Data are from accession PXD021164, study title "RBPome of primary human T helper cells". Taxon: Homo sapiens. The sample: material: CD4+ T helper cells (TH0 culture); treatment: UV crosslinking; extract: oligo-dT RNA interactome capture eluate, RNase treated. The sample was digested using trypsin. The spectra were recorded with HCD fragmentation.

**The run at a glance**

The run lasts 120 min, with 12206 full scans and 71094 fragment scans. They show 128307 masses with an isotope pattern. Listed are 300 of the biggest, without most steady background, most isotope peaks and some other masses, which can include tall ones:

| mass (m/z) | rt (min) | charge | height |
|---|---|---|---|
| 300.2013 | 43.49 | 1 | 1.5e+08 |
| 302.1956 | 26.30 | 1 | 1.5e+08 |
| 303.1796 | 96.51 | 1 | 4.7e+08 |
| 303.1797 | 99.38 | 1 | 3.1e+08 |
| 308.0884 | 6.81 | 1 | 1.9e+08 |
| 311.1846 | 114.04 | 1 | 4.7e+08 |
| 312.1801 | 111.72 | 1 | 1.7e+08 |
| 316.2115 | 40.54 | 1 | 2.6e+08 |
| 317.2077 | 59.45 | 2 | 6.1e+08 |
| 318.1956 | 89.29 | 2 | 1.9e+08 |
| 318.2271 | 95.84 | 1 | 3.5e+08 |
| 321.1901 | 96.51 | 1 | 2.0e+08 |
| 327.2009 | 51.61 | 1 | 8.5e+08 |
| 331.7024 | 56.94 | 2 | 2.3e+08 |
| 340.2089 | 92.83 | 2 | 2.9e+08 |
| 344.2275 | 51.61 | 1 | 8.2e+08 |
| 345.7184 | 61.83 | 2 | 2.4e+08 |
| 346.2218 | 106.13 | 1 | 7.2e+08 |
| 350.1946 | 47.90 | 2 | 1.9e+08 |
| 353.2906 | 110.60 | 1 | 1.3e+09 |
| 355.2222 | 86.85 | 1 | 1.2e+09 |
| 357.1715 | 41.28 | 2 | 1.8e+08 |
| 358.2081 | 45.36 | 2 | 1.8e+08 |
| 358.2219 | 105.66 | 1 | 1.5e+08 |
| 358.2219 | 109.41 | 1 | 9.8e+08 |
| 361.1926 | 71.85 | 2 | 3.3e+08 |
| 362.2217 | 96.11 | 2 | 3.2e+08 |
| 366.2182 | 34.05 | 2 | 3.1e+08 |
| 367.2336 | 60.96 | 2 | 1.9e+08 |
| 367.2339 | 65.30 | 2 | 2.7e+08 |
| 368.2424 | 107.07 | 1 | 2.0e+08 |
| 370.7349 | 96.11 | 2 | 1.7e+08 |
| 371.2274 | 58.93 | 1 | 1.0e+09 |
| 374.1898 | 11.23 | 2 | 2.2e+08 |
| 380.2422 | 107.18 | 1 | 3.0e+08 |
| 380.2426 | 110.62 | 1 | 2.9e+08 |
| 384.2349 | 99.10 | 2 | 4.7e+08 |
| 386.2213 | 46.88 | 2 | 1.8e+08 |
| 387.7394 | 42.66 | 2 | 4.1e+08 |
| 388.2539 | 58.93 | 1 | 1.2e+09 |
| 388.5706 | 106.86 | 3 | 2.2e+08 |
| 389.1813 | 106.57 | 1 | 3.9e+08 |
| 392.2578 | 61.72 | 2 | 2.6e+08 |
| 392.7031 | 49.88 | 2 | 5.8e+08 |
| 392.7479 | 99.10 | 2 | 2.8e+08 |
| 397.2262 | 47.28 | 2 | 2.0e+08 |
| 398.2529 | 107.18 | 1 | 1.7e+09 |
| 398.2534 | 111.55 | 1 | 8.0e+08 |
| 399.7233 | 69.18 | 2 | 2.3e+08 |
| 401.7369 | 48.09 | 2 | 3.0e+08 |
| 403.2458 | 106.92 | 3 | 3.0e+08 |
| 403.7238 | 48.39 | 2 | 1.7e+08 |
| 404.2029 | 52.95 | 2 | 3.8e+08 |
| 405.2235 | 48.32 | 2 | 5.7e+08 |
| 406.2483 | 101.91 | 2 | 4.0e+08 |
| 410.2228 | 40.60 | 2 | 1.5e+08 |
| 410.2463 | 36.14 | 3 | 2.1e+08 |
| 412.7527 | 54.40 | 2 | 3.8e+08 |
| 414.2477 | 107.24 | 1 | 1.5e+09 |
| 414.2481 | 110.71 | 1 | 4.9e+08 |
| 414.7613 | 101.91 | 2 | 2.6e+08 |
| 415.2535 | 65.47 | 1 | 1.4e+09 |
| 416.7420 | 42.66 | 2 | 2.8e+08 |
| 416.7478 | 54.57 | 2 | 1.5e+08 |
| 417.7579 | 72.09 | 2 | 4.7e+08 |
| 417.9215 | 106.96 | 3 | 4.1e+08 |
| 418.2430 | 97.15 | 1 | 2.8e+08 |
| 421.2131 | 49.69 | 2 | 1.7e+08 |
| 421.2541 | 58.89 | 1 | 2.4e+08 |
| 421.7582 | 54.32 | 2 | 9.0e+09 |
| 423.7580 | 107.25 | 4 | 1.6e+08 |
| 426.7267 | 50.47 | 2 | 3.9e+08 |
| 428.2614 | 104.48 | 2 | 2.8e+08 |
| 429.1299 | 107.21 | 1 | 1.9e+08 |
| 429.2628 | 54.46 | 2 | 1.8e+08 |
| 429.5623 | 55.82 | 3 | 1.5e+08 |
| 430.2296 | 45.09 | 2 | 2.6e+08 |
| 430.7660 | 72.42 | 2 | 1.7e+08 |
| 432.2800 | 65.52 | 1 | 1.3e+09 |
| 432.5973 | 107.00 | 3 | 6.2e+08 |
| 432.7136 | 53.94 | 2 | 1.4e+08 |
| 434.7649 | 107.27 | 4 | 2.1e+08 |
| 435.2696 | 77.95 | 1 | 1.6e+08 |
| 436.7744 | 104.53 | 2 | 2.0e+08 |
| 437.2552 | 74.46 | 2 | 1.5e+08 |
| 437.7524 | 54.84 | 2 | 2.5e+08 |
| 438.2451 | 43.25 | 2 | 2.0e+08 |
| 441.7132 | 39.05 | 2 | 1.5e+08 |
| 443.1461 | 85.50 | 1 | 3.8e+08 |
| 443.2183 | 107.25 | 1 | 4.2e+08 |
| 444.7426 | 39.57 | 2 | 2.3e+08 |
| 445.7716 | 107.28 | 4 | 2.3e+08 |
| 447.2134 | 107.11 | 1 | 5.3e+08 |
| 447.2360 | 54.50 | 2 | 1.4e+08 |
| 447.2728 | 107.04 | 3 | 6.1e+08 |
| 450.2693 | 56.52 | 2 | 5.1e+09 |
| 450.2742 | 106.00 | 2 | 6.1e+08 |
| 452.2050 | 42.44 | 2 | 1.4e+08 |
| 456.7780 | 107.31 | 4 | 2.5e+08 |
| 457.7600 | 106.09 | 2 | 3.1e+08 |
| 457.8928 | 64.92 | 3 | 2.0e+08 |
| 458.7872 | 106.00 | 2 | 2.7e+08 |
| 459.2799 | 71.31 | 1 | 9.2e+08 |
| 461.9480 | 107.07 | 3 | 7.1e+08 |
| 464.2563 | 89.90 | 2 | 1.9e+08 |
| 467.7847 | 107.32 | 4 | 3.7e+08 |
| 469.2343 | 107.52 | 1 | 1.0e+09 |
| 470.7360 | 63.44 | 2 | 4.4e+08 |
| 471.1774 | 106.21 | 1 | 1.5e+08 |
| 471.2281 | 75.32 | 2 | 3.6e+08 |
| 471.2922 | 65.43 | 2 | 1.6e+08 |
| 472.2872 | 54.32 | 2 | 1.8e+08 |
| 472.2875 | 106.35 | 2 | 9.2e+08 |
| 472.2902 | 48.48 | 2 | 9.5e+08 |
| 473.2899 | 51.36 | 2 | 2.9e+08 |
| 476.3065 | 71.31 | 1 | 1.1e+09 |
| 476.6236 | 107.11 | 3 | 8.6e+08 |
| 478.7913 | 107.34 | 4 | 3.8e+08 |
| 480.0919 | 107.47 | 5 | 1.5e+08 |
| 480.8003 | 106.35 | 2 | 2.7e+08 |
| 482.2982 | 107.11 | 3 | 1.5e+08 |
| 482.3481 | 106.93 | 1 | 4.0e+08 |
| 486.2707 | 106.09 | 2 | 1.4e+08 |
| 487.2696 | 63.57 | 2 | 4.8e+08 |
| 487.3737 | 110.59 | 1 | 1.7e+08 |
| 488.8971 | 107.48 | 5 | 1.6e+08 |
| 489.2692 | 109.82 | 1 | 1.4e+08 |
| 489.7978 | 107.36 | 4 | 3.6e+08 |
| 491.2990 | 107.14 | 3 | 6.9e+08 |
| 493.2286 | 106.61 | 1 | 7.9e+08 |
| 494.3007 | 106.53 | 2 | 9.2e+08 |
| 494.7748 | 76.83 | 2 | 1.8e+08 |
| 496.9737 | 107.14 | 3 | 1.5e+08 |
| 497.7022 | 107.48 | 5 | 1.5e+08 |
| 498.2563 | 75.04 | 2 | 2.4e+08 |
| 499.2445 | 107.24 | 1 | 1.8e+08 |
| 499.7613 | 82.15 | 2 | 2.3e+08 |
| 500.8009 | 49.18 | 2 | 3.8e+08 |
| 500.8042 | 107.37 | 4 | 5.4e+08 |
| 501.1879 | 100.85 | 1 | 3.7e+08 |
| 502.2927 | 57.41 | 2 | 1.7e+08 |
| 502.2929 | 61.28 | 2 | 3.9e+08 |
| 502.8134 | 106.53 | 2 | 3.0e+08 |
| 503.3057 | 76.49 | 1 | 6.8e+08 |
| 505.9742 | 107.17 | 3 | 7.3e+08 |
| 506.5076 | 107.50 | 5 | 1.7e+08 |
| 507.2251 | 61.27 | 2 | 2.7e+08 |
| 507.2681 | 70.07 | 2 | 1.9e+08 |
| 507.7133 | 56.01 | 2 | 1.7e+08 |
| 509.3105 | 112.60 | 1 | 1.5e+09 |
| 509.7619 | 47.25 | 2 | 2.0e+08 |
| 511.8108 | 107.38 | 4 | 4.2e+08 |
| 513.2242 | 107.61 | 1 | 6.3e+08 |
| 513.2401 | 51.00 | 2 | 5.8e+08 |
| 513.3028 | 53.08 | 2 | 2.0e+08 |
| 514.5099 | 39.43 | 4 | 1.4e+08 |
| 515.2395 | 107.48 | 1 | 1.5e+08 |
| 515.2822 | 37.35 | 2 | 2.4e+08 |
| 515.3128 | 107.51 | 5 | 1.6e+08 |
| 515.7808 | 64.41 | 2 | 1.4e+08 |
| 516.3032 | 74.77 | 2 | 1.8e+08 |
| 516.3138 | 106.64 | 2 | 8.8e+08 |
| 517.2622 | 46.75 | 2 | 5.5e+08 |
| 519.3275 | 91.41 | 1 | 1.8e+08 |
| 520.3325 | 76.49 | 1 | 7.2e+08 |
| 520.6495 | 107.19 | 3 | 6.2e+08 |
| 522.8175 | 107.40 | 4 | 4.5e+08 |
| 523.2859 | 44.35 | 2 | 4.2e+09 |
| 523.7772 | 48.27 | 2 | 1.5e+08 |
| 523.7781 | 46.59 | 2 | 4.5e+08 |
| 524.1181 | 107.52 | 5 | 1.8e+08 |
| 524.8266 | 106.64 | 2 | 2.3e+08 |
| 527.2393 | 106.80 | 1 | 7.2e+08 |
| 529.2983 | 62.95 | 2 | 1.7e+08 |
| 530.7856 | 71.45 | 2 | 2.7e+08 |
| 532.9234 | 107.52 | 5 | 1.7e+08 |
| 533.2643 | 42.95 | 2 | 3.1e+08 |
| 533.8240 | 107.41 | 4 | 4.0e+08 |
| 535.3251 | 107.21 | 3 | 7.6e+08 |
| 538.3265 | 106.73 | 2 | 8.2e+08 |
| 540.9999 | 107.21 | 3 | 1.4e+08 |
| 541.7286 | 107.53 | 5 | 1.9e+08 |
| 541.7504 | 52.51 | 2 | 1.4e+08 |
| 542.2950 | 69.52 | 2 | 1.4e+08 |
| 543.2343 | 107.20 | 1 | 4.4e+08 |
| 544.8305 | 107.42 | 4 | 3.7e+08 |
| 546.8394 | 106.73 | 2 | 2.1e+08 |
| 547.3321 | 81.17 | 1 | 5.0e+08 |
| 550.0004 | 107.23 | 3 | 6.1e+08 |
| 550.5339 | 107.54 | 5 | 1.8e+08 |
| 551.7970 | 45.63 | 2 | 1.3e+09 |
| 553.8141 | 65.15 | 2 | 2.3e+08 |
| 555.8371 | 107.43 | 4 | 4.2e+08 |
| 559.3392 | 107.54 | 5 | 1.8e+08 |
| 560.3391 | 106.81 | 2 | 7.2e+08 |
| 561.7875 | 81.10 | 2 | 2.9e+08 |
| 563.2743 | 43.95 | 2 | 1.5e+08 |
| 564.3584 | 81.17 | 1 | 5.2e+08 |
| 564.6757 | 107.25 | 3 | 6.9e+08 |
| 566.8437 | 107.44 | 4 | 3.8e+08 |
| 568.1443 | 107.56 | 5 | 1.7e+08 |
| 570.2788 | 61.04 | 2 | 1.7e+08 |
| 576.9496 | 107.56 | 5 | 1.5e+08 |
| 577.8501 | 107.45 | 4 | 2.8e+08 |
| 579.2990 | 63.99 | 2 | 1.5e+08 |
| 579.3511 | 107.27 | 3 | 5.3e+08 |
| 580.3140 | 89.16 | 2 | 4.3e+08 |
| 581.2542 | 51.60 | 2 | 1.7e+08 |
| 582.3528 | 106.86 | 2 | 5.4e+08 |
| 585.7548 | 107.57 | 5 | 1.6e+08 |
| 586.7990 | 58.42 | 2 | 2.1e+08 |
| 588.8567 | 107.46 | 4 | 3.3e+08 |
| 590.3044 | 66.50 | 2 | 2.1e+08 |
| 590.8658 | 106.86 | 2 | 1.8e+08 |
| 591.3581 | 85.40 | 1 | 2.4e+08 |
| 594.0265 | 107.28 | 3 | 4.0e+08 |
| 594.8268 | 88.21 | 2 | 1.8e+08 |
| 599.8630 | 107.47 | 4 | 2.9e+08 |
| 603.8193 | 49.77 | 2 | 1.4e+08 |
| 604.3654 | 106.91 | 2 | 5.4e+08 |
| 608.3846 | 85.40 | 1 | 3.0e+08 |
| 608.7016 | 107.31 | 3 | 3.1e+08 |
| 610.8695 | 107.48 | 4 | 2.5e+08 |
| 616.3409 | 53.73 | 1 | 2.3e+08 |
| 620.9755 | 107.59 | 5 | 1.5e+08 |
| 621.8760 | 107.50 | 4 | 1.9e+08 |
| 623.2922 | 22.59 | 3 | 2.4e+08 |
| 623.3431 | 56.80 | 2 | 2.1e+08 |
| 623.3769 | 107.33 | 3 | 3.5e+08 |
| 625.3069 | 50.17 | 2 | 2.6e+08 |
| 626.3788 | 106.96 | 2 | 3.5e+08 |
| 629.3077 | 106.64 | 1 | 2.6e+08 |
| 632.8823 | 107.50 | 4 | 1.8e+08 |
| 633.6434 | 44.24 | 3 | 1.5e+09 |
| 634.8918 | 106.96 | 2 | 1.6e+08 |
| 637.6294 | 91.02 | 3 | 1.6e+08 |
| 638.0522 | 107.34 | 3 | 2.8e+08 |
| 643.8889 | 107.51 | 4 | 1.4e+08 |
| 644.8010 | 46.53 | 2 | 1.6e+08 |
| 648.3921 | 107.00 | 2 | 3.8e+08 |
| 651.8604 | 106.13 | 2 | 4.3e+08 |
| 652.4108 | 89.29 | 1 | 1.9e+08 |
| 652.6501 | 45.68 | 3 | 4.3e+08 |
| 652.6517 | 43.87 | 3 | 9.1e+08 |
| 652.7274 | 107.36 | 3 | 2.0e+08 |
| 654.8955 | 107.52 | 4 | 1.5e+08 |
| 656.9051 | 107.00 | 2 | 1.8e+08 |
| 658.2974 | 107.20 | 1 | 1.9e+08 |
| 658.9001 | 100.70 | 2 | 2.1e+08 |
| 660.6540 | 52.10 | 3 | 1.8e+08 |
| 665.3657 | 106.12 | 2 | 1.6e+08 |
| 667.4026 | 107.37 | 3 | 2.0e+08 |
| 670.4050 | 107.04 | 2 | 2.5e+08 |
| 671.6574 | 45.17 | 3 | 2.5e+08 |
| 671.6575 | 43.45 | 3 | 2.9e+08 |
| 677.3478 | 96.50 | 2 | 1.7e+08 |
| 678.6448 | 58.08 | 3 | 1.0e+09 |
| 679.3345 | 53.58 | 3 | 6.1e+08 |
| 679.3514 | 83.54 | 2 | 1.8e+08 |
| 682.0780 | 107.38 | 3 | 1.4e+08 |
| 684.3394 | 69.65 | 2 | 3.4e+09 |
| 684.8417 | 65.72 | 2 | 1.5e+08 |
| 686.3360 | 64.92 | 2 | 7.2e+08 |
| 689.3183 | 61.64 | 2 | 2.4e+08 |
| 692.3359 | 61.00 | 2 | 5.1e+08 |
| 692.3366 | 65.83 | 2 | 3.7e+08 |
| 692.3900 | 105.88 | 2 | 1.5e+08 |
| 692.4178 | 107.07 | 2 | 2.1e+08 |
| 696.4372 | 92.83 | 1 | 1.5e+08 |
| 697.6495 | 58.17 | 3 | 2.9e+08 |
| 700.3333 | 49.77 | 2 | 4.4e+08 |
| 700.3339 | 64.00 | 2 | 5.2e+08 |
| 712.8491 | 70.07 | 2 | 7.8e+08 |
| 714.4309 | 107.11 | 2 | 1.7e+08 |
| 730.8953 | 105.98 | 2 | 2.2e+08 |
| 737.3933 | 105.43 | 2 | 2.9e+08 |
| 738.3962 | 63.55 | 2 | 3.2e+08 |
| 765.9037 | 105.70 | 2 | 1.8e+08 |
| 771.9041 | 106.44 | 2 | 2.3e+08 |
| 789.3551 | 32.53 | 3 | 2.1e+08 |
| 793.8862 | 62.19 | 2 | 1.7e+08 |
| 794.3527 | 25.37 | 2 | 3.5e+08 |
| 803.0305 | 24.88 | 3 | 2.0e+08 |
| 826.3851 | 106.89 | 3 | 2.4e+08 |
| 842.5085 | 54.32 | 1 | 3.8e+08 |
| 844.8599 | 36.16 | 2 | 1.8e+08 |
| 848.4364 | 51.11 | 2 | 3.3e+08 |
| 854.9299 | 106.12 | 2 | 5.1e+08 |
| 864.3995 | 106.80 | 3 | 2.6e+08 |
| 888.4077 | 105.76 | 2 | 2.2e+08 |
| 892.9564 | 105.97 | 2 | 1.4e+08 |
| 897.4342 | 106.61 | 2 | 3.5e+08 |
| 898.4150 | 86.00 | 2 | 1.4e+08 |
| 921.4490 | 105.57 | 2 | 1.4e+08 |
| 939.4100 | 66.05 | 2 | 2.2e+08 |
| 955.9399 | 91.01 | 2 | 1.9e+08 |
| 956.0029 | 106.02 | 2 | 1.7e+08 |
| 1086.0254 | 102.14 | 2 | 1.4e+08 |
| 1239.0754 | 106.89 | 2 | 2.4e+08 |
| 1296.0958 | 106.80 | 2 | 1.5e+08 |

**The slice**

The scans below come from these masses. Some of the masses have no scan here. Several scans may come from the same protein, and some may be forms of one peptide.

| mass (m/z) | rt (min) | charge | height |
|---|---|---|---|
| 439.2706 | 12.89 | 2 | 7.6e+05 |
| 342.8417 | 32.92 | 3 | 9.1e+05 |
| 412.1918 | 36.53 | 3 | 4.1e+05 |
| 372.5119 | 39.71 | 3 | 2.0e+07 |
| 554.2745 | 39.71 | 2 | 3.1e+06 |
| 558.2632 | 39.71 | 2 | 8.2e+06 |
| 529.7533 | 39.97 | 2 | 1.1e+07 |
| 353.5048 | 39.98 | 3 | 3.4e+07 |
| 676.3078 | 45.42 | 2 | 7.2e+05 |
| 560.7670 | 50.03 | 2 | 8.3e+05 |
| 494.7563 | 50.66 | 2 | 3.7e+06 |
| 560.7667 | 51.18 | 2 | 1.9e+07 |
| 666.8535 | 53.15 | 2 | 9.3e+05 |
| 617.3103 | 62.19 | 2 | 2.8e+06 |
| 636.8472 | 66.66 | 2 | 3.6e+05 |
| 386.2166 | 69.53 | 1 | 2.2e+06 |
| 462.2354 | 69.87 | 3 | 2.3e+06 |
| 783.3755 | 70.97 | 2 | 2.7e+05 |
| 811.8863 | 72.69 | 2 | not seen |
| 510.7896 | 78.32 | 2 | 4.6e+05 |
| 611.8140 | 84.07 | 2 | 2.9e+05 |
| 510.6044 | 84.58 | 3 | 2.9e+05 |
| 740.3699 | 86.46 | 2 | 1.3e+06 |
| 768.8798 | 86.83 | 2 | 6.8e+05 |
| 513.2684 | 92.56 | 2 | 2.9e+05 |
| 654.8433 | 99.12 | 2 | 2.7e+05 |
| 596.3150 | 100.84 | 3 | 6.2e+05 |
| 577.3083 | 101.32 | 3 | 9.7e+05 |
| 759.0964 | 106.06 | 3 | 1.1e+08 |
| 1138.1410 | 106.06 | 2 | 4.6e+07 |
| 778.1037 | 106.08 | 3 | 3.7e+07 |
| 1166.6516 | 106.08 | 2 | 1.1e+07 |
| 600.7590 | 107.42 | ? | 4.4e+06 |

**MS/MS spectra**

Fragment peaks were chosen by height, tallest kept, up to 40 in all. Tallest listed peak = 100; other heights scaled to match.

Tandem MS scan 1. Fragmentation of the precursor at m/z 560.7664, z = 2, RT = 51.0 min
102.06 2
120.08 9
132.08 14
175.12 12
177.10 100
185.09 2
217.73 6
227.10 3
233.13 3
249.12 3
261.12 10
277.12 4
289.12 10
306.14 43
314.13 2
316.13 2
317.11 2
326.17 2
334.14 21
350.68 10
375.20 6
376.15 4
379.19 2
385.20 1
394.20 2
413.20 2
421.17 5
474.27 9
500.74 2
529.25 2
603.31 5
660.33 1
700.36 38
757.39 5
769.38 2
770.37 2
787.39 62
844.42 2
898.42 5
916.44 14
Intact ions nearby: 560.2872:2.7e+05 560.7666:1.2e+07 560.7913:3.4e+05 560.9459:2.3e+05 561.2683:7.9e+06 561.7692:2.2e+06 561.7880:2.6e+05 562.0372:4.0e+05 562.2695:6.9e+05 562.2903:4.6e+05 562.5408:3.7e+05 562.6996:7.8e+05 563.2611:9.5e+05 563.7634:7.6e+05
Best match: (cam)-FESPEVAER
Probability correct: 70%
Not ruled out: something unlisted, 30%
From: Heterogeneous nuclear ribonucleoprotein M (HNRNPM, P52272), if the peptide is right
Peak labels: a1 177.10 | y7 787.39 | a2 306.14 | y6 700.36 | b2 334.14 | y8 916.44 | y1 175.12 | y6²⁺ 350.68 | y4 474.27 | immonium F 120.08 | y3 375.20 | y8-H2O 898.42 | y5 603.31 | b3 421.17 | int(PE) 227.10 | y7-H2O 769.38 | int(ESP) 314.13 | int(PEV) 326.17 | b2-H2O 316.13 | int(SPEV) 413.20 | immonium E 102.06 | int(SP) 185.09 | y7-NH3 770.37 | y7²⁺ 394.20

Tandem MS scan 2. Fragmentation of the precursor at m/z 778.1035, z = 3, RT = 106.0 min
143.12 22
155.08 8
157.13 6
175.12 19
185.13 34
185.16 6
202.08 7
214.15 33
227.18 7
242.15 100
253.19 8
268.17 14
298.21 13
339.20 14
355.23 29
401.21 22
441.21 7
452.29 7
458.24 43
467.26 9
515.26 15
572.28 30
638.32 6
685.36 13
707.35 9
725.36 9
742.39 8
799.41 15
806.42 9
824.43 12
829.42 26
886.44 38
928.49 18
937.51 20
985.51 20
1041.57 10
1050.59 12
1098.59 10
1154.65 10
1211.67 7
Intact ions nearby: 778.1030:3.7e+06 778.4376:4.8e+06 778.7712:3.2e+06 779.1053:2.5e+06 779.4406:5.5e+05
Best match: IAIPGLAGAGNSVLLVSNLNPE(cam)R
Probability correct: 70%
Not ruled out: something unlisted, 30%
From: Polypyrimidine tract-binding protein 1 (PTBP1, P26599), if the peptide is right
Peak labels: int(GLA) 242.15 | y3 458.24 | y7 886.44 | b2 185.13 | y4 572.28 | y8 985.51 | y1 175.12 | y6 799.41 | int(AIPG) 339.20 | int(IPG) 268.17 | y5 685.36 | b3 298.21 | y9 1098.59 | int(PGLAGA) 467.26 | b5 452.29 | y3-NH3 441.21 | y10 1211.67 | a2 157.13

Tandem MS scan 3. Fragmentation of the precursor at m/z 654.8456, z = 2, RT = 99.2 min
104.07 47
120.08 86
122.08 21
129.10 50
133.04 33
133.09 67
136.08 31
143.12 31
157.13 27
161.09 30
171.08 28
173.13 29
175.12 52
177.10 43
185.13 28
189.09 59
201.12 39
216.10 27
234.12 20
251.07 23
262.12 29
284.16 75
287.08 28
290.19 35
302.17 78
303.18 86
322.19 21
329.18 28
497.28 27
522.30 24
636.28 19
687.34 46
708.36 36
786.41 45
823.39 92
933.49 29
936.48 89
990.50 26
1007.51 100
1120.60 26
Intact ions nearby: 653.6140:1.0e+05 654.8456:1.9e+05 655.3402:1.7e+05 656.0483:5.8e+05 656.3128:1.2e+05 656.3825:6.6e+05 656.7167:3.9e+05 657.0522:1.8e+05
Best match: TSLALDE(cam)SLFR
Probability correct: 75%
Not ruled out: something unlisted, 25%
From: Polyadenylate-binding protein 2 (PABPN1, Q86U42) (or a close relative), if the peptide is right
Peak labels: y8 1007.51 | y6 823.39 | y7 936.48 | immonium F 120.08 | b3 302.17 | b3-H2O 284.16 | b2 189.09 | y1 175.12 | int(SL) 201.12 | y5 708.36 | a2 161.09 | int(SL-CO) 173.13 | b2-H2O 171.08 | int(LA) 185.13 | int(LA-CO) 157.13 | y9 1120.60 | y4 522.30 | y2 322.19

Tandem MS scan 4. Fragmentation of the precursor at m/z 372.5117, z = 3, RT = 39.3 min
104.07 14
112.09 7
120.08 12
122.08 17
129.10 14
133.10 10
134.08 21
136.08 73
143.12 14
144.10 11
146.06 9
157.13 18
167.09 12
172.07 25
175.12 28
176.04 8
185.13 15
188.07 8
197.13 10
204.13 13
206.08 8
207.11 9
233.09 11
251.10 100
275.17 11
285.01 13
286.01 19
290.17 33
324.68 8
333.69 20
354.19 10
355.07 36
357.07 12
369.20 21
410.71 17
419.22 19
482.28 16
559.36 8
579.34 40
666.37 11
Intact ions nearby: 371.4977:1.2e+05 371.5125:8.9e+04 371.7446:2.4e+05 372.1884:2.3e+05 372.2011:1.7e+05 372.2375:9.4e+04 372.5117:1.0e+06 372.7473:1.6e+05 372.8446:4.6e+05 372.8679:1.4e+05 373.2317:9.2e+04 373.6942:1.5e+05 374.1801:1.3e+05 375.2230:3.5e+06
Best match: DYGNSPLH(cam)R
Probability correct: 90%
From: Polypyrimidine tract-binding protein 1 (PTBP1, P26599)
Peak labels: a2 251.10 | immonium Y 136.08 | y4 579.34 | y4²⁺ 290.17 | y1 175.12 | int(GN) 172.07 | y2 369.20 | y5²⁺ 333.69 | y7²⁺ 419.22 | y7-NH3²⁺ 410.71 | y3 482.28 | y5 666.37 | y5-H2O²⁺ 324.68 | immonium R-NH3 112.09

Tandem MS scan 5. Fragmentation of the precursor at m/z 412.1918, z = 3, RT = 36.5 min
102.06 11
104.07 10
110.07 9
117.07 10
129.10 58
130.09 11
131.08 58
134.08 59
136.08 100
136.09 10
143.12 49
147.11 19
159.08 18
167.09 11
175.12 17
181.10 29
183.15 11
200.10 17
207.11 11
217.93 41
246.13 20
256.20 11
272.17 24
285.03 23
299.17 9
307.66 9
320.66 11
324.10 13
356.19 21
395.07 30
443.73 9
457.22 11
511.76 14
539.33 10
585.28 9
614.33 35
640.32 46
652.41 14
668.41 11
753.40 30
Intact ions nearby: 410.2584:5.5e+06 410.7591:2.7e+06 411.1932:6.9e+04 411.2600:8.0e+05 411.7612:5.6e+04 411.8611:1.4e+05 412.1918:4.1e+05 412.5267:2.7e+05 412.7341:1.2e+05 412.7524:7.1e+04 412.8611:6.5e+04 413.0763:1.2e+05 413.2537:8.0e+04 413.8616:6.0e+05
Best match: SAYC(cam)LGSSHPR
Probability correct: 99%
From: FAST kinase domain-containing protein 2, mitochondrial (FASTKD2, Q9NYY8)
Peak labels: immonium Y 136.08 | a2 131.08 | y6 640.32 | y7 753.40 | y2 272.17 | b2 159.08 | y1 175.12 | y8²⁺ 457.22 | y6²⁺ 320.66 | immonium H 110.07

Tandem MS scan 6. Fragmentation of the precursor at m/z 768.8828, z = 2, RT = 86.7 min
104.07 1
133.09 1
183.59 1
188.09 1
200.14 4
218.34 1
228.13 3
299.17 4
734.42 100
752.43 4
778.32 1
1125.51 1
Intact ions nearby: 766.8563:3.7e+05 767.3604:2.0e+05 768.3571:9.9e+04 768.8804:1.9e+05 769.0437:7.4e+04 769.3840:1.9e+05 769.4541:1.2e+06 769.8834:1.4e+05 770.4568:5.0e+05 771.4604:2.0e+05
Best match: (cam)-GLAITFVSDENDAK
Probability correct: 40%
Not ruled out: something unlisted, 60%
From: Spliceosome RNA helicase DDX39B (DDX39B, Q13838) (or a close relative), if the peptide is right
Peak labels: a2 200.14 | b3 299.17 | b2 228.13 | y10 1125.51 | y7 778.32

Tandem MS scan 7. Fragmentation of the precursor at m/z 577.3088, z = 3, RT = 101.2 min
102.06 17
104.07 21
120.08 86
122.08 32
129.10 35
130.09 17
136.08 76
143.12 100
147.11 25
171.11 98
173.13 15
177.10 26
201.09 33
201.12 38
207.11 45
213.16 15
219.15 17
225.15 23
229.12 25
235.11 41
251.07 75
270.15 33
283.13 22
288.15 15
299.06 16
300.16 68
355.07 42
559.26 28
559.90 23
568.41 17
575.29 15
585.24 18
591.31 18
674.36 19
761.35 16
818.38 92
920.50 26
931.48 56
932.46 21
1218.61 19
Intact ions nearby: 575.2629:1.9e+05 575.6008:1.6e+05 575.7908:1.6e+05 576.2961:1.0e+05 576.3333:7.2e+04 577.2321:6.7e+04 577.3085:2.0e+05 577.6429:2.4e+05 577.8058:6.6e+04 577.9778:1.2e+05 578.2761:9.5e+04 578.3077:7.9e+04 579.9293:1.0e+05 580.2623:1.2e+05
Best match: VAEVLSSLLGGEGHFSK
Probability correct: 99%
From: FAST kinase domain-containing protein 2, mitochondrial (FASTKD2, Q9NYY8)
Peak labels: a2 143.12 | b2 171.11 | y8 818.38 | immonium F 120.08 | b3 300.16 | y9 931.48 | int(FS-CO) 207.11 | int(FS) 235.11 | int(LS) 201.12 | y1-H2O 129.10 | int(AE) 201.09 | int(EV) 229.12 | y1 147.11 | y12 1218.61 | immonium E 102.06 | y1-NH3 130.09 | y7 761.35 | y5 575.29 | int(LS-CO) 173.13 | int(VL) 213.16 | y5²⁺ 288.15

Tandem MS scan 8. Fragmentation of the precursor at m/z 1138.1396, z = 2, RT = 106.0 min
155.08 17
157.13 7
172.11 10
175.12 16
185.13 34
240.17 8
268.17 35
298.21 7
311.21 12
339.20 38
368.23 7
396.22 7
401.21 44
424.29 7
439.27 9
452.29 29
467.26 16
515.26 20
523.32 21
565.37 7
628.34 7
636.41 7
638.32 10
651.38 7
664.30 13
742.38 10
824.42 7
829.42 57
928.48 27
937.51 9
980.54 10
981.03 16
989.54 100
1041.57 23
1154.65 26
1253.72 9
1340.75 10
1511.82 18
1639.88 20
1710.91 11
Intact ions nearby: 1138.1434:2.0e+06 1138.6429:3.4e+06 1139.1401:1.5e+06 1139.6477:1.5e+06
Best match: IAIPGLAGAGNSVLLVSNLNPER
Probability correct: 99%
From: Polypyrimidine tract-binding protein 1 (PTBP1, P26599)
Peak labels: y20²⁺ 989.54 | y7 829.42 | y3 401.21 | int(AIPG) 339.20 | int(IPG) 268.17 | b2 185.13 | b5 452.29 | y8 928.48 | y10 1154.65 | y9 1041.57 | y4 515.26 | y16 1639.88 | y14 1511.82 | int(PG) 155.08 | y20-NH3²⁺ 981.03 | int(PGLAGA) 467.26 | y1 175.12 | y17 1710.91 | y6 742.38 | y12 1340.75 | y20-H2O²⁺ 980.54 | y11 1253.72 | a5 424.29 | int(PGLAG) 396.22 | a2 157.13 | b6 565.37 | b7 636.41 | y5 628.34 | b3 298.21

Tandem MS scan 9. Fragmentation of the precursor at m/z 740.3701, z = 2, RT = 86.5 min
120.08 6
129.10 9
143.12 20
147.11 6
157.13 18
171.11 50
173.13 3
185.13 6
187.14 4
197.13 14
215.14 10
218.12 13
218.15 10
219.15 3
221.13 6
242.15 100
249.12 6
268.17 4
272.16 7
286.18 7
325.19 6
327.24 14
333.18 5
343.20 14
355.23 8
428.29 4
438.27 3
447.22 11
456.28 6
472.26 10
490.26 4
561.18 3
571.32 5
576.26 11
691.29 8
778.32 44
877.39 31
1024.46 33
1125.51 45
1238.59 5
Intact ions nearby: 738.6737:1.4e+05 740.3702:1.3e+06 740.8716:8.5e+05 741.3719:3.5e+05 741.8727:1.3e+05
Best match: GLAITFVSDENDAK
Probability correct: 99%
From: Spliceosome RNA helicase DDX39B (DDX39B, Q13838) (or a close relative)
Peak labels: b3 242.15 | b2 171.11 | y10 1125.51 | y7 778.32 | y9 1024.46 | y8 877.39 | a2 143.12 | int(LA-CO) 157.13 | int(IT-H2O) 197.13 | a4 327.24 | y5 576.26 | y4 447.22 | y2 218.15 | int(IT) 215.14 | y1-H2O 129.10 | b4 355.23 | y6 691.29 | int(AIT) 286.18 | immonium F 120.08 | int(TF) 249.12 | int(LA) 185.13 | b5 456.28 | y1 147.11 | int(TF-CO) 221.13 | y3 333.18 | y11 1238.59 | int(AIT-H2O) 268.17 | a5 428.29 | int(IT-CO) 187.14 | b5-H2O 438.27

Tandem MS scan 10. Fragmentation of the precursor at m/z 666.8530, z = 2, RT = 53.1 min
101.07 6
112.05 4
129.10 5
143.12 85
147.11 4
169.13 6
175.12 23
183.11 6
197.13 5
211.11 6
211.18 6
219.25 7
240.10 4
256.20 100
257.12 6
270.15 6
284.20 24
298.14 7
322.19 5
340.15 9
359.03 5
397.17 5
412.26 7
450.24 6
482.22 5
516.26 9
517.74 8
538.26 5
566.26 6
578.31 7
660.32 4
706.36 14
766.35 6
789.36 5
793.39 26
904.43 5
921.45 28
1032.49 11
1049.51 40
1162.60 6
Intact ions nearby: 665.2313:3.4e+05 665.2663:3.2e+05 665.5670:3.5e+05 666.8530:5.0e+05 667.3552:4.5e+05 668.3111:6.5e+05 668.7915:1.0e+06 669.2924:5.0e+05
Best match: (cam)-LLQQSGAQQFR
Probability correct: 75%
Not ruled out: something unlisted, 25%
From: UAP56-interacting factor (FYTTD1, Q96QD9), if the peptide is right
Peak labels: a2 256.20 | a1 143.12 | y9 1049.51 | y8 921.45 | y7 793.39 | b2 284.20 | y1 175.12 | y6 706.36 | y9-NH3 1032.49 | y9-H2O²⁺ 516.26 | b3 412.26 | y4 578.31 | int(QQ) 257.12 | y10 1162.60 | y3 450.24 | immonium Q 101.07 | y8-NH3 904.43 | y2 322.19

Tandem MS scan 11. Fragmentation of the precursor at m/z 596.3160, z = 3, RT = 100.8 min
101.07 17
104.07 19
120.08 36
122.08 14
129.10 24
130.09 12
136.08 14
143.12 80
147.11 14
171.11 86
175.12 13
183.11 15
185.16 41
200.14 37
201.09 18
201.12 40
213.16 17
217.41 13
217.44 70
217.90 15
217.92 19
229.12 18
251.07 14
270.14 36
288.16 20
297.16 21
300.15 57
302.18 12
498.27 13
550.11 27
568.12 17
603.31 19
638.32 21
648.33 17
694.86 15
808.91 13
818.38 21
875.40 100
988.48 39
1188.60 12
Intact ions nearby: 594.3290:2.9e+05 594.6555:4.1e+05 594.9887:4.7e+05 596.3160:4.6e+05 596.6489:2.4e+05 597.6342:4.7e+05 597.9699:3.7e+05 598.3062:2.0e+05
Relative to scan 7, this peptide measures about 57.02 Da heavier. Recurring here: scan 7's b2, b3 and y1. Shifted by that mass: that scan's y7 to 818.38, y8 to 875.40, y9 to 988.48.
Best match: VAEVLSSLLGGEGH(cam)FSK
Probability correct: 50%
Not ruled out: VAEVLSSLLGGE(cam)GHFSK, 20%; something unlisted, 30%
Positional isomers that this scan does not fully resolve.
From: FAST kinase domain-containing protein 2, mitochondrial (FASTKD2, Q9NYY8), if the peptide is right
Peak labels for the first candidate: y8 875.40 | b2 171.11 | a2 143.12 | b3 300.15 | int(VL-CO) 185.16 | int(LS) 201.12 | y9 988.48 | immonium F 120.08 | y1-H2O 129.10 | y12²⁺ 638.32 | y7 818.38 | y4²⁺ 288.16 | int(EV) 229.12 | int(AE) 201.09 | int(VL) 213.16 | y13²⁺ 694.86 | int(LS-H2O) 183.11 | y1 147.11 | y15²⁺ 808.91 | y1-NH3 130.09 | y11 1188.60

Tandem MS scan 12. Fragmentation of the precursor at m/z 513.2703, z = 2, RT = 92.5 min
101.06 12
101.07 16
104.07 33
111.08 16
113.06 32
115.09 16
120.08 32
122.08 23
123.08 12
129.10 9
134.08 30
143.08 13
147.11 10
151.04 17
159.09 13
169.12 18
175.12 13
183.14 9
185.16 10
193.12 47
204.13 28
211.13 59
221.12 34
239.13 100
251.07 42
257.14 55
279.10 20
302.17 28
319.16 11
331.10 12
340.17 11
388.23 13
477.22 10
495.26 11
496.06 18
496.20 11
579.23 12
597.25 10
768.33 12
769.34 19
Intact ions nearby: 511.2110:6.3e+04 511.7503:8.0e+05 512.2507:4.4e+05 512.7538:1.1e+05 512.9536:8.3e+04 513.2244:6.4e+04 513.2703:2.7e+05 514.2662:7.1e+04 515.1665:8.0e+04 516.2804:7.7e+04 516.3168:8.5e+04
Best match: not identified

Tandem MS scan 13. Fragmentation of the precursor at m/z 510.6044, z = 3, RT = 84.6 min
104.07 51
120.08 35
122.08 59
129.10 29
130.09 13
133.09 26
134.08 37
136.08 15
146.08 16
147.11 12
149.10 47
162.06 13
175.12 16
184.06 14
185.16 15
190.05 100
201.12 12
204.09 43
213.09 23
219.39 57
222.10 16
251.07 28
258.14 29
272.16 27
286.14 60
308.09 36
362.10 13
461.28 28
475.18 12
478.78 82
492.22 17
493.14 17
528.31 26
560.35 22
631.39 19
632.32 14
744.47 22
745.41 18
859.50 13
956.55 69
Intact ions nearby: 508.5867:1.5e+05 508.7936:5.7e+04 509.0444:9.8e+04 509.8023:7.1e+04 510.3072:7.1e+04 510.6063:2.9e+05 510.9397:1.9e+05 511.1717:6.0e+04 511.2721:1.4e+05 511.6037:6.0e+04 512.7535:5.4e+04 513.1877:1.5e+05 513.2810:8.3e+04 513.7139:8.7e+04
Best match: (ac)-M(ox)DGIVPDIAVGTKR
Probability correct: 99%
From: Polypyrimidine tract-binding protein 1 (PTBP1, P26599)
Peak labels: b1 190.05 | y9²⁺ 478.78 | y9 956.55 | int(DGI) 286.14 | int(VGT) 258.14 | y4 461.28 | y5-NH3²⁺ 272.16 | y10²⁺ 528.31 | y5 560.35 | y7 744.47 | y6 631.39 | y1 175.12 | a1 162.06 | y8 859.50 | b3 362.10 | b4 475.18

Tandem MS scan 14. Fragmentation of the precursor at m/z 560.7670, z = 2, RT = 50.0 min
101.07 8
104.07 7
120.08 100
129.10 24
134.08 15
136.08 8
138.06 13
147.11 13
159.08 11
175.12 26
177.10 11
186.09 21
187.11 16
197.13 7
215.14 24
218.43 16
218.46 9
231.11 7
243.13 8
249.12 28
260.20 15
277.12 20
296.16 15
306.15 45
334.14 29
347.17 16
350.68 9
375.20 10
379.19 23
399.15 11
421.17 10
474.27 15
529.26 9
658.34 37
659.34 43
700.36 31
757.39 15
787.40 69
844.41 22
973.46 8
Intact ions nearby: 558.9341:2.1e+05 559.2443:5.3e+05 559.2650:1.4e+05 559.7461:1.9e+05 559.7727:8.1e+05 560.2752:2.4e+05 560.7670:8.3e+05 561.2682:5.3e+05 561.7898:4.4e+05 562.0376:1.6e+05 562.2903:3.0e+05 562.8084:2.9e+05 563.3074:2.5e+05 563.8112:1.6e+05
Best match: FE(cam)SPEVAER
Probability correct: 70%
Not ruled out: something unlisted, 30%
From: Heterogeneous nuclear ribonucleoprotein M (HNRNPM, P52272), if the peptide is right
Peak labels: immonium F 120.08 | y7 787.40 | a2 306.15 | y6 700.36 | b2 334.14 | y1 175.12 | y4 474.27 | y3 375.20 | b3 421.17 | y6²⁺ 350.68 | y8 973.46

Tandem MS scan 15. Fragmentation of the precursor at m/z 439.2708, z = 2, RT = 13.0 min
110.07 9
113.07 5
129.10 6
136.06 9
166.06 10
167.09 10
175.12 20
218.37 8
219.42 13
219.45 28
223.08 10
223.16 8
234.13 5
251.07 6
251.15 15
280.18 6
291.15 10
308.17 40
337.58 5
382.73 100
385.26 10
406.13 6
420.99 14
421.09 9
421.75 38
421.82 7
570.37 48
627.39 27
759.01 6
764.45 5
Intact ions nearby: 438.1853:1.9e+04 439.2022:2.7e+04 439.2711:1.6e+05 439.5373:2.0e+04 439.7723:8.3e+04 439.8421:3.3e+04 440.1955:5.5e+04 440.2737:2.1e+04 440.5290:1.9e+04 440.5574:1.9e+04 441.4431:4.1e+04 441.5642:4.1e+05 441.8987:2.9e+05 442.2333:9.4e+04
Best match: LH(cam)GKPIR
Probability correct: 85%
Not ruled out: something unlisted, 15%
From: Polypyrimidine tract-binding protein 1 (PTBP1, P26599)
Peak labels: y6²⁺ 382.73 | y5 570.37 | b2 308.17 | y1 175.12 | y3 385.26 | immonium H 110.07 | a2 280.18 | y6 764.45

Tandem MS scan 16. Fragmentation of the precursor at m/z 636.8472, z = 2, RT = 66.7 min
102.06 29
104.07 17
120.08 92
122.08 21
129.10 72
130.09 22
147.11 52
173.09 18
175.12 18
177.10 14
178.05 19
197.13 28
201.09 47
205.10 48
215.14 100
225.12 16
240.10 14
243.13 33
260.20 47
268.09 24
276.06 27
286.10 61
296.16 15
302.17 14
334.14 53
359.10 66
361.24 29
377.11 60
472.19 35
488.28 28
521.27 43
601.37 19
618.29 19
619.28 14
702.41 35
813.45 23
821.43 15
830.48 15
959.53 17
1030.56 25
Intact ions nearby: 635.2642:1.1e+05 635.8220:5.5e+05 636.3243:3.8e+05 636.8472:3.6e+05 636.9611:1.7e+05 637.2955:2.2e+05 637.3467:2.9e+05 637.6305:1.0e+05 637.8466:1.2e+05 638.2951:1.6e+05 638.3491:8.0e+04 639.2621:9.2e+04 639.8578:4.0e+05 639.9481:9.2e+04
Best match: ELAEQTLNNIK
Probability correct: 90%
From: ATP-dependent RNA helicase DDX1 (DDX1, Q92499)
Peak labels: a2 215.14 | y1-H2O 129.10 | y1 147.11 | y2 260.20 | y6 702.41 | b2 243.13 | a1 102.06 | y4 488.28 | y9 1030.56 | y7-NH3 813.45 | y1-NH3 130.09 | y5 601.37 | y8 959.53 | b2-H2O 225.12 | y7 830.48 | b3-H2O 296.16

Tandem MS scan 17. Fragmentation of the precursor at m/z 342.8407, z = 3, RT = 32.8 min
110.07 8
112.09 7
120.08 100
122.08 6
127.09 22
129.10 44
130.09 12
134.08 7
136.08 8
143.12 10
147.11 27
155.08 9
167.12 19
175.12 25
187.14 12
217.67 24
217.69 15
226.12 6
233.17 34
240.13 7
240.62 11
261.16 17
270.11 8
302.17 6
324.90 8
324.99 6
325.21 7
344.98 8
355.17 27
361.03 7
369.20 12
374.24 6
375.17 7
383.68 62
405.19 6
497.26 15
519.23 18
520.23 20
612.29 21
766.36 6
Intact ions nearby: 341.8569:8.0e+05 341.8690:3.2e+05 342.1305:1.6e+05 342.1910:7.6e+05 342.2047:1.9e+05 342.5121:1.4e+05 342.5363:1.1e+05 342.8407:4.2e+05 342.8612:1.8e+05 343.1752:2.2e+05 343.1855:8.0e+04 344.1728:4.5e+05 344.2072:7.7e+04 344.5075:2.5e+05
Best match: FIGPDQH(cam)R
Probability correct: 90%
From: Small ribosomal subunit protein mS39 (PTCD3, Q96EY7)
Peak labels: immonium F 120.08 | y6²⁺ 383.68 | a2 233.17 | y5²⁺ 355.17 | y1 175.12 | int(GP-CO) 127.09 | y4 612.29 | b2 261.16 | y3 497.26 | y2 369.20 | y3-NH3²⁺ 240.62 | int(GP) 155.08 | immonium H 110.07 | int(GPD) 270.11 | y6-NH3²⁺ 375.17 | immonium R-NH3 112.09 | y6 766.36

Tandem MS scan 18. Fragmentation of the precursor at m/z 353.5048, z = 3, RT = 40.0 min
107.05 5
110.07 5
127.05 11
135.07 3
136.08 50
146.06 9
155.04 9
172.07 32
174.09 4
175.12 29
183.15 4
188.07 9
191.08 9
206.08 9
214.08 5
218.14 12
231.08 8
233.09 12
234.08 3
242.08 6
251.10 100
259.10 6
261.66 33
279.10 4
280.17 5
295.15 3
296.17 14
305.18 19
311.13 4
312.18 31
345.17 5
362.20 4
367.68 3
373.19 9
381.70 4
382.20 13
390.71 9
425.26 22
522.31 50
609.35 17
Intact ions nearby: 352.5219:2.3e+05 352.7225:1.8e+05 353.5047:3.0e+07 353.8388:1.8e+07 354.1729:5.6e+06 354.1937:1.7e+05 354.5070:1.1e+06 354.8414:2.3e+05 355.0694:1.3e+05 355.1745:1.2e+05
Relative to scan 4, this peptide measures about 57.02 Da lighter. Shared peaks include scan 4's y1. Shifted by that mass, divided by the ion's charge: scan 4's y2 to 312.18, y3 to 425.26, y4 to 522.31, y4²⁺ to 261.66, y5 to 609.35.
Best match: DYGNSPLHR
Probability correct: 99%
From: Polypyrimidine tract-binding protein 1 (PTBP1, P26599)
Peak labels: a2 251.10 | immonium Y 136.08 | y4 522.31 | y4²⁺ 261.66 | int(GN) 172.07 | y2 312.18 | y1 175.12 | y3 425.26 | y5²⁺ 305.18 | y5 609.35 | y5-H2O²⁺ 296.17 | y7-NH3²⁺ 382.20 | y7²⁺ 390.71 | int(GNS) 259.10 | immonium H 110.07 | y7-H2O²⁺ 381.70 | y6²⁺ 362.20 | b2 279.10 | y2-NH3 295.15

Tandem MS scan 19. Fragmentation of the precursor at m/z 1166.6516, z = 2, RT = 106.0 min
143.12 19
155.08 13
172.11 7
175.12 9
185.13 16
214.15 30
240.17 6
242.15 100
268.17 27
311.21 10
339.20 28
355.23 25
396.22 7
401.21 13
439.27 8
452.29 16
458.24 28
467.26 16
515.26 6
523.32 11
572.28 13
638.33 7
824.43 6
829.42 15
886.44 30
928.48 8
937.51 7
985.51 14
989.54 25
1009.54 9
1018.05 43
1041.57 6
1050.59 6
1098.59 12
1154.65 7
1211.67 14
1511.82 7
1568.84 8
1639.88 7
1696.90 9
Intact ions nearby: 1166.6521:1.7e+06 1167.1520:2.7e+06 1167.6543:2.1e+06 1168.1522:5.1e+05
Against scan 8, this peptide measures about 57.02 Da heavier. The peaks in common include scan 8's b2, b5 and y1. Moved by the same mass: that scan's y3 to 458.24, y4 to 572.28, y7 to 886.44, y8 to 985.51, y9 to 1098.59.
Best match: IAIPGLAGAGNSVLLVSNLNPE(cam)R
Probability correct: 65%
Not ruled out: something unlisted, 35%
From: Polypyrimidine tract-binding protein 1 (PTBP1, P26599), if the peptide is right
Peak labels: int(GLA) 242.15 | y20²⁺ 1018.05 | y7 886.44 | y3 458.24 | int(AIPG) 339.20 | int(IPG) 268.17 | int(PGLAGA) 467.26 | b5 452.29 | b2 185.13 | y8 985.51 | y10 1211.67 | y4 572.28 | y9 1098.59 | y16 1696.90 | y20-NH3²⁺ 1009.54 | y1 175.12 | y14 1568.84 | int(PGLAG) 396.22 | y15 1639.88 | y13 1511.82

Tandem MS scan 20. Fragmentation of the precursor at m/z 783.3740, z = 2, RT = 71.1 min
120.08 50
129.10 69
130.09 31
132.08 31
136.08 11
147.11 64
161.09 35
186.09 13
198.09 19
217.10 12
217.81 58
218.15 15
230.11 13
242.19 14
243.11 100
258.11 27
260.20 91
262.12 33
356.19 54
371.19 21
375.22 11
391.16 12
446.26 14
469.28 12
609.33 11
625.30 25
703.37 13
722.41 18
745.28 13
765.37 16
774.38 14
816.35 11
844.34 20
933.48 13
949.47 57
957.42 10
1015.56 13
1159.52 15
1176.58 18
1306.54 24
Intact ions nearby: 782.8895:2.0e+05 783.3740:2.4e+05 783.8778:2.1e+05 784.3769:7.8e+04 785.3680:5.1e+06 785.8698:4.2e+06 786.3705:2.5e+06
Best match: FNEC(cam)GHVLYADIK
Probability correct: 99%
From: Heterogeneous nuclear ribonucleoprotein M (HNRNPM, P52272)
Peak labels: y2 260.20 | y1-H2O 129.10 | y1 147.11 | immonium F 120.08 | b2 262.12 | y1-NH3 130.09 | b11 1306.54 | b7 844.34 | y6 722.41 | y4 446.26 | p-H2O²⁺ 774.38 | y2-H2O 242.19 | y9 1015.56 | b6 745.28 | b3 391.16 | a7 816.35 | y5 609.33 | immonium Y 136.08 | y3 375.22 | b8 957.42

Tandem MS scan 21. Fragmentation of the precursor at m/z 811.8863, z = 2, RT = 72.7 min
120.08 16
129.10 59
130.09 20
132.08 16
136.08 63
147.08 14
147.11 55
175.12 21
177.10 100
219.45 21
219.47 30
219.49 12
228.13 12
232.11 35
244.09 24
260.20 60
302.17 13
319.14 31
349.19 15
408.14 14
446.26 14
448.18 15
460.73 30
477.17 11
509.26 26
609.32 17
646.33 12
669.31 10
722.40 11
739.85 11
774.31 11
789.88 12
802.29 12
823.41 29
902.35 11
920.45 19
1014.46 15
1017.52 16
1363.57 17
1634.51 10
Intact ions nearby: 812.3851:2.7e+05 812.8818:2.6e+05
Relative to scan 20, the neutral mass is about 57.02 Da heavier. Shared peaks include scan 20's y1, y2, y4, y5 and y6. Shifted by that mass: that scan's b2 to 319.14, b3 to 448.18, b6 to 802.29, b8 to 1014.46, b11 to 1363.57.
Best match: (cam)-FNEC(cam)GHVLYADIK
Probability correct: 75%
Not ruled out: something unlisted, 25%
From: Heterogeneous nuclear ribonucleoprotein M (HNRNPM, P52272), if the peptide is right
Peak labels: a1 177.10 | immonium Y 136.08 | y2 260.20 | y1-H2O 129.10 | y1 147.11 | b2 319.14 | int(NE) 244.09 | y1-NH3 130.09 | y5 609.32 | b11 1363.57 | immonium F 120.08 | b8 1014.46 | b3 448.18 | y4 446.26 | b6 802.29 | y6 722.40

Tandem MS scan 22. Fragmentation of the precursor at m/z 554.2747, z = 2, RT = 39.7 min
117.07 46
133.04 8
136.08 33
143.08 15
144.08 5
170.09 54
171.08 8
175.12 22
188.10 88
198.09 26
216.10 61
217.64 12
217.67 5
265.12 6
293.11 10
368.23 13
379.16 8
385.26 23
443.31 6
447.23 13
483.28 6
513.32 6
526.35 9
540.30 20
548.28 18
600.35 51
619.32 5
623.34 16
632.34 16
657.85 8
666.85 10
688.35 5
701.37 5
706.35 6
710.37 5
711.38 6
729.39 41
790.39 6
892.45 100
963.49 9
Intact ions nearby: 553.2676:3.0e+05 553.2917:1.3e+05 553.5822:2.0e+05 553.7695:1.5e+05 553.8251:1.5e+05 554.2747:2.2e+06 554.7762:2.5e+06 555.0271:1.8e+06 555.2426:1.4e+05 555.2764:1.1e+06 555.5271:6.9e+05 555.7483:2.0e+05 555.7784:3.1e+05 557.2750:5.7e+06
Best match: (cam)-SAYESQPIR
Probability correct: 85%
Not ruled out: something unlisted, 15%
From: Small ribosomal subunit protein mS39 (PTCD3, Q96EY7)
Peak labels: y7 892.45 | a2 188.10 | b2 216.10 | y5 600.35 | a1 117.07 | y6 729.39 | immonium Y 136.08 | b2-H2O 198.09 | y3 385.26 | y1 175.12 | y3-NH3 368.23 | int(YE) 293.11 | y8 963.49 | b3 379.16 | int(YE-CO) 265.12 | y6-H2O 711.38 | y4 513.32

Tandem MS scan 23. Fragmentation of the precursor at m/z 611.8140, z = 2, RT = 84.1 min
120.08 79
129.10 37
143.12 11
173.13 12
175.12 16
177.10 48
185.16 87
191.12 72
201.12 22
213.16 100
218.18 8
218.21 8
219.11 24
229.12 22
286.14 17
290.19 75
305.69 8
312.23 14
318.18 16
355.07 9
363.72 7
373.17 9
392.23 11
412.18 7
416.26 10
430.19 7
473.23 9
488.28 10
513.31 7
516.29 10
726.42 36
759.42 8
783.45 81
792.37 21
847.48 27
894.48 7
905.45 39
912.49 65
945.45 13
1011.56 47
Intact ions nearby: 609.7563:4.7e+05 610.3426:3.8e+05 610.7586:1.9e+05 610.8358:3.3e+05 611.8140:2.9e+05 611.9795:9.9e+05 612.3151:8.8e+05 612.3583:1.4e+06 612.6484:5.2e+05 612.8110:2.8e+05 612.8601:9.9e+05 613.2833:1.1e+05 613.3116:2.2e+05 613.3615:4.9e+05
Best match: (cam)-FLIC(cam)TDVAAR
Probability correct: 35%
Not ruled out: something unlisted, 65%
From: ATP-dependent RNA helicase DDX1 (DDX1, Q92499), if the peptide is right
Peak labels: immonium F 120.08 | a2 290.19 | a1 177.10 | y8 905.45 | y7 792.37 | int(DVA) 286.14 | b2 318.18 | y1 175.12 | y4 416.26

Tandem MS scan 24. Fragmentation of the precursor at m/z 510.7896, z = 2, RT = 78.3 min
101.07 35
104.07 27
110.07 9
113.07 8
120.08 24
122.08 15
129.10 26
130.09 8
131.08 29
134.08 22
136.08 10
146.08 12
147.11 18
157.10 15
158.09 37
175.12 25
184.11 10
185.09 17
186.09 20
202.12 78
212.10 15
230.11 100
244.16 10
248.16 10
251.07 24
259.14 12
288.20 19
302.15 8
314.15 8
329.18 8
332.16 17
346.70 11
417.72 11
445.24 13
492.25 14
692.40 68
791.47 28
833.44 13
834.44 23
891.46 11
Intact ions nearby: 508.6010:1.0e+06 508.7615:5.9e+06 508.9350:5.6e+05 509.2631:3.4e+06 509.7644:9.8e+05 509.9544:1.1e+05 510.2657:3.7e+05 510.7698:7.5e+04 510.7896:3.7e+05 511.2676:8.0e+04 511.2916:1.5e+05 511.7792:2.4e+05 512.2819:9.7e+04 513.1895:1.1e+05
Best match: (cam)-TAVPSFLTK
Probability correct: 50%
Not ruled out: something unlisted, 50%
From: UAP56-interacting factor (FYTTD1, Q96QD9), if the peptide is right
Peak labels: b2 230.11 | a2 202.12 | y6 692.40 | a1 131.08 | y7 791.47 | y1-H2O 129.10 | immonium F 120.08 | y1 147.11 | int(PSF) 332.16 | int(PS) 185.09 | b2-H2O 212.10 | int(PS-CO) 157.10 | int(PSFL) 445.24 | y6²⁺ 346.70 | y2 248.16 | int(PSF-H2O) 314.15 | b3 329.18 | y1-NH3 130.09

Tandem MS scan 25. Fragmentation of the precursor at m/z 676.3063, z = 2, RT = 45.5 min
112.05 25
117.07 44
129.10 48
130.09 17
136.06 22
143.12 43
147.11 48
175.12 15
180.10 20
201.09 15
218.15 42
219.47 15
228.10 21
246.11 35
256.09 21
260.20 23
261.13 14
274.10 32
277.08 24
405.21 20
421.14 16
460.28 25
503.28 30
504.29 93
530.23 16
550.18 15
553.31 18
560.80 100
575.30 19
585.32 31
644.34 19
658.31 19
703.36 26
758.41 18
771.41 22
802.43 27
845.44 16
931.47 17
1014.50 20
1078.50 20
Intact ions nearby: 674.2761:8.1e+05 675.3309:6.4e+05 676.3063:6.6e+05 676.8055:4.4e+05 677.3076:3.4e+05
Best match: (cam)-SEM(ox)EVQDAELK
Probability correct: 50%
Not ruled out: SE(cam)M(ox)EVQDAELK, 20%; something unlisted, 30%
Positional isomers that this scan does not fully resolve.
From: Proliferation-associated protein 2G4 (PA2G4, Q9UQ80), if the peptide is right
Peak labels for the first candidate: y1 147.11 | y1-H2O 129.10 | a1 117.07 | a2 246.11 | b2 274.10 | y7 802.43 | y6 703.36 | y4 460.28 | y2 260.20 | b2-H2O 256.09 | y9 1078.50 | y5 575.30 | y8 931.47 | y1-NH3 130.09 | b3 421.14 | b4 550.18

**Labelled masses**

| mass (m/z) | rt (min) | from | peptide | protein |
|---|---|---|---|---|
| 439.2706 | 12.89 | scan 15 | LH(cam)GKPIR | PTBP1 |
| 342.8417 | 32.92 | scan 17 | FIGPDQH(cam)R | PTCD3 |
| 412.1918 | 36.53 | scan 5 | SAYC(cam)LGSSHPR | FASTKD2 |
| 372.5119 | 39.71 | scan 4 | DYGNSPLH(cam)R | PTBP1 |
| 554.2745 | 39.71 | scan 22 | (cam)-SAYESQPIR | PTCD3 |
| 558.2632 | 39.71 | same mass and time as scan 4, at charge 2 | DYGNSPLH(cam)R | PTBP1 |
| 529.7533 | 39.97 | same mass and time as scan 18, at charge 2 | DYGNSPLHR | PTBP1 |
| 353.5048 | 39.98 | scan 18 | DYGNSPLHR | PTBP1 |
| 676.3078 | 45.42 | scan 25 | (cam)-SEM(ox)EVQDAELK (uncertain) | PA2G4, if the peptide is right |
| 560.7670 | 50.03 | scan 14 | FE(cam)SPEVAER (uncertain) | HNRNPM, if the peptide is right |
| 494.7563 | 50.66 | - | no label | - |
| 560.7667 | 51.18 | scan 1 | (cam)-FESPEVAER (uncertain) | HNRNPM, if the peptide is right |
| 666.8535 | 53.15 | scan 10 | (cam)-LLQQSGAQQFR (uncertain) | FYTTD1, if the peptide is right |
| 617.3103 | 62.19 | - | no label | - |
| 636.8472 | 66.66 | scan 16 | ELAEQTLNNIK | DDX1 |
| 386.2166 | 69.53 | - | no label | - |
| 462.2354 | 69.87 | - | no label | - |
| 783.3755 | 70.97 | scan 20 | FNEC(cam)GHVLYADIK | HNRNPM |
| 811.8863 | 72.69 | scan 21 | (cam)-FNEC(cam)GHVLYADIK (uncertain) | HNRNPM, if the peptide is right |
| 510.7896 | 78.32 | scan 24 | (cam)-TAVPSFLTK (uncertain) | FYTTD1, if the peptide is right |
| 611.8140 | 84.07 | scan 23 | (cam)-FLIC(cam)TDVAAR (only a guess) | DDX1, if the peptide is right |
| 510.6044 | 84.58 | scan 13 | (ac)-M(ox)DGIVPDIAVGTKR | PTBP1 |
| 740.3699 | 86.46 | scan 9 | GLAITFVSDENDAK | DDX39B (or a close relative) |
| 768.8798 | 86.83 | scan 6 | (cam)-GLAITFVSDENDAK (only a guess) | DDX39B (or a close relative), if the peptide is right |
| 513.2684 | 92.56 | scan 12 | no label | - |
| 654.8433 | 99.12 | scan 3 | TSLALDE(cam)SLFR (uncertain) | PABPN1 (or a close relative), if the peptide is right |
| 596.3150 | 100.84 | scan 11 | VAEVLSSLLGGEGH(cam)FSK (uncertain) | FASTKD2, if the peptide is right |
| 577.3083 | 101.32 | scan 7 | VAEVLSSLLGGEGHFSK | FASTKD2 |
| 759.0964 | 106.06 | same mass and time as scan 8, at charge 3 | IAIPGLAGAGNSVLLVSNLNPER | PTBP1 |
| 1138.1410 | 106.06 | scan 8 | IAIPGLAGAGNSVLLVSNLNPER | PTBP1 |
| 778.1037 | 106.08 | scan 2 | IAIPGLAGAGNSVLLVSNLNPE(cam)R (uncertain) | PTBP1, if the peptide is right |
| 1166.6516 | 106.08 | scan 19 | IAIPGLAGAGNSVLLVSNLNPE(cam)R (uncertain) | PTBP1, if the peptide is right |
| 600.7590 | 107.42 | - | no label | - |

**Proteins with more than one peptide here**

- Scans 4, 8, 13, 15 and 18: 4 peptides of Polypyrimidine tract-binding protein 1 (PTBP1, P26599). These scans cover residues 1-14, 352-374, 425-431 and 455-463 of its 557 residues. Scans 2 and 19 may belong here too.
- Scans 5 and 7: 2 peptides of FAST kinase domain-containing protein 2, mitochondrial (FASTKD2, Q9NYY8). These scans cover residues 578-594 and 642-652 of its 710 residues. Scan 11 may belong here too.
- Scans 17 and 22: 2 peptides of Small ribosomal subunit protein mS39 (PTCD3, Q96EY7). These scans cover residues 447-454 and 557-565 of its 689 residues.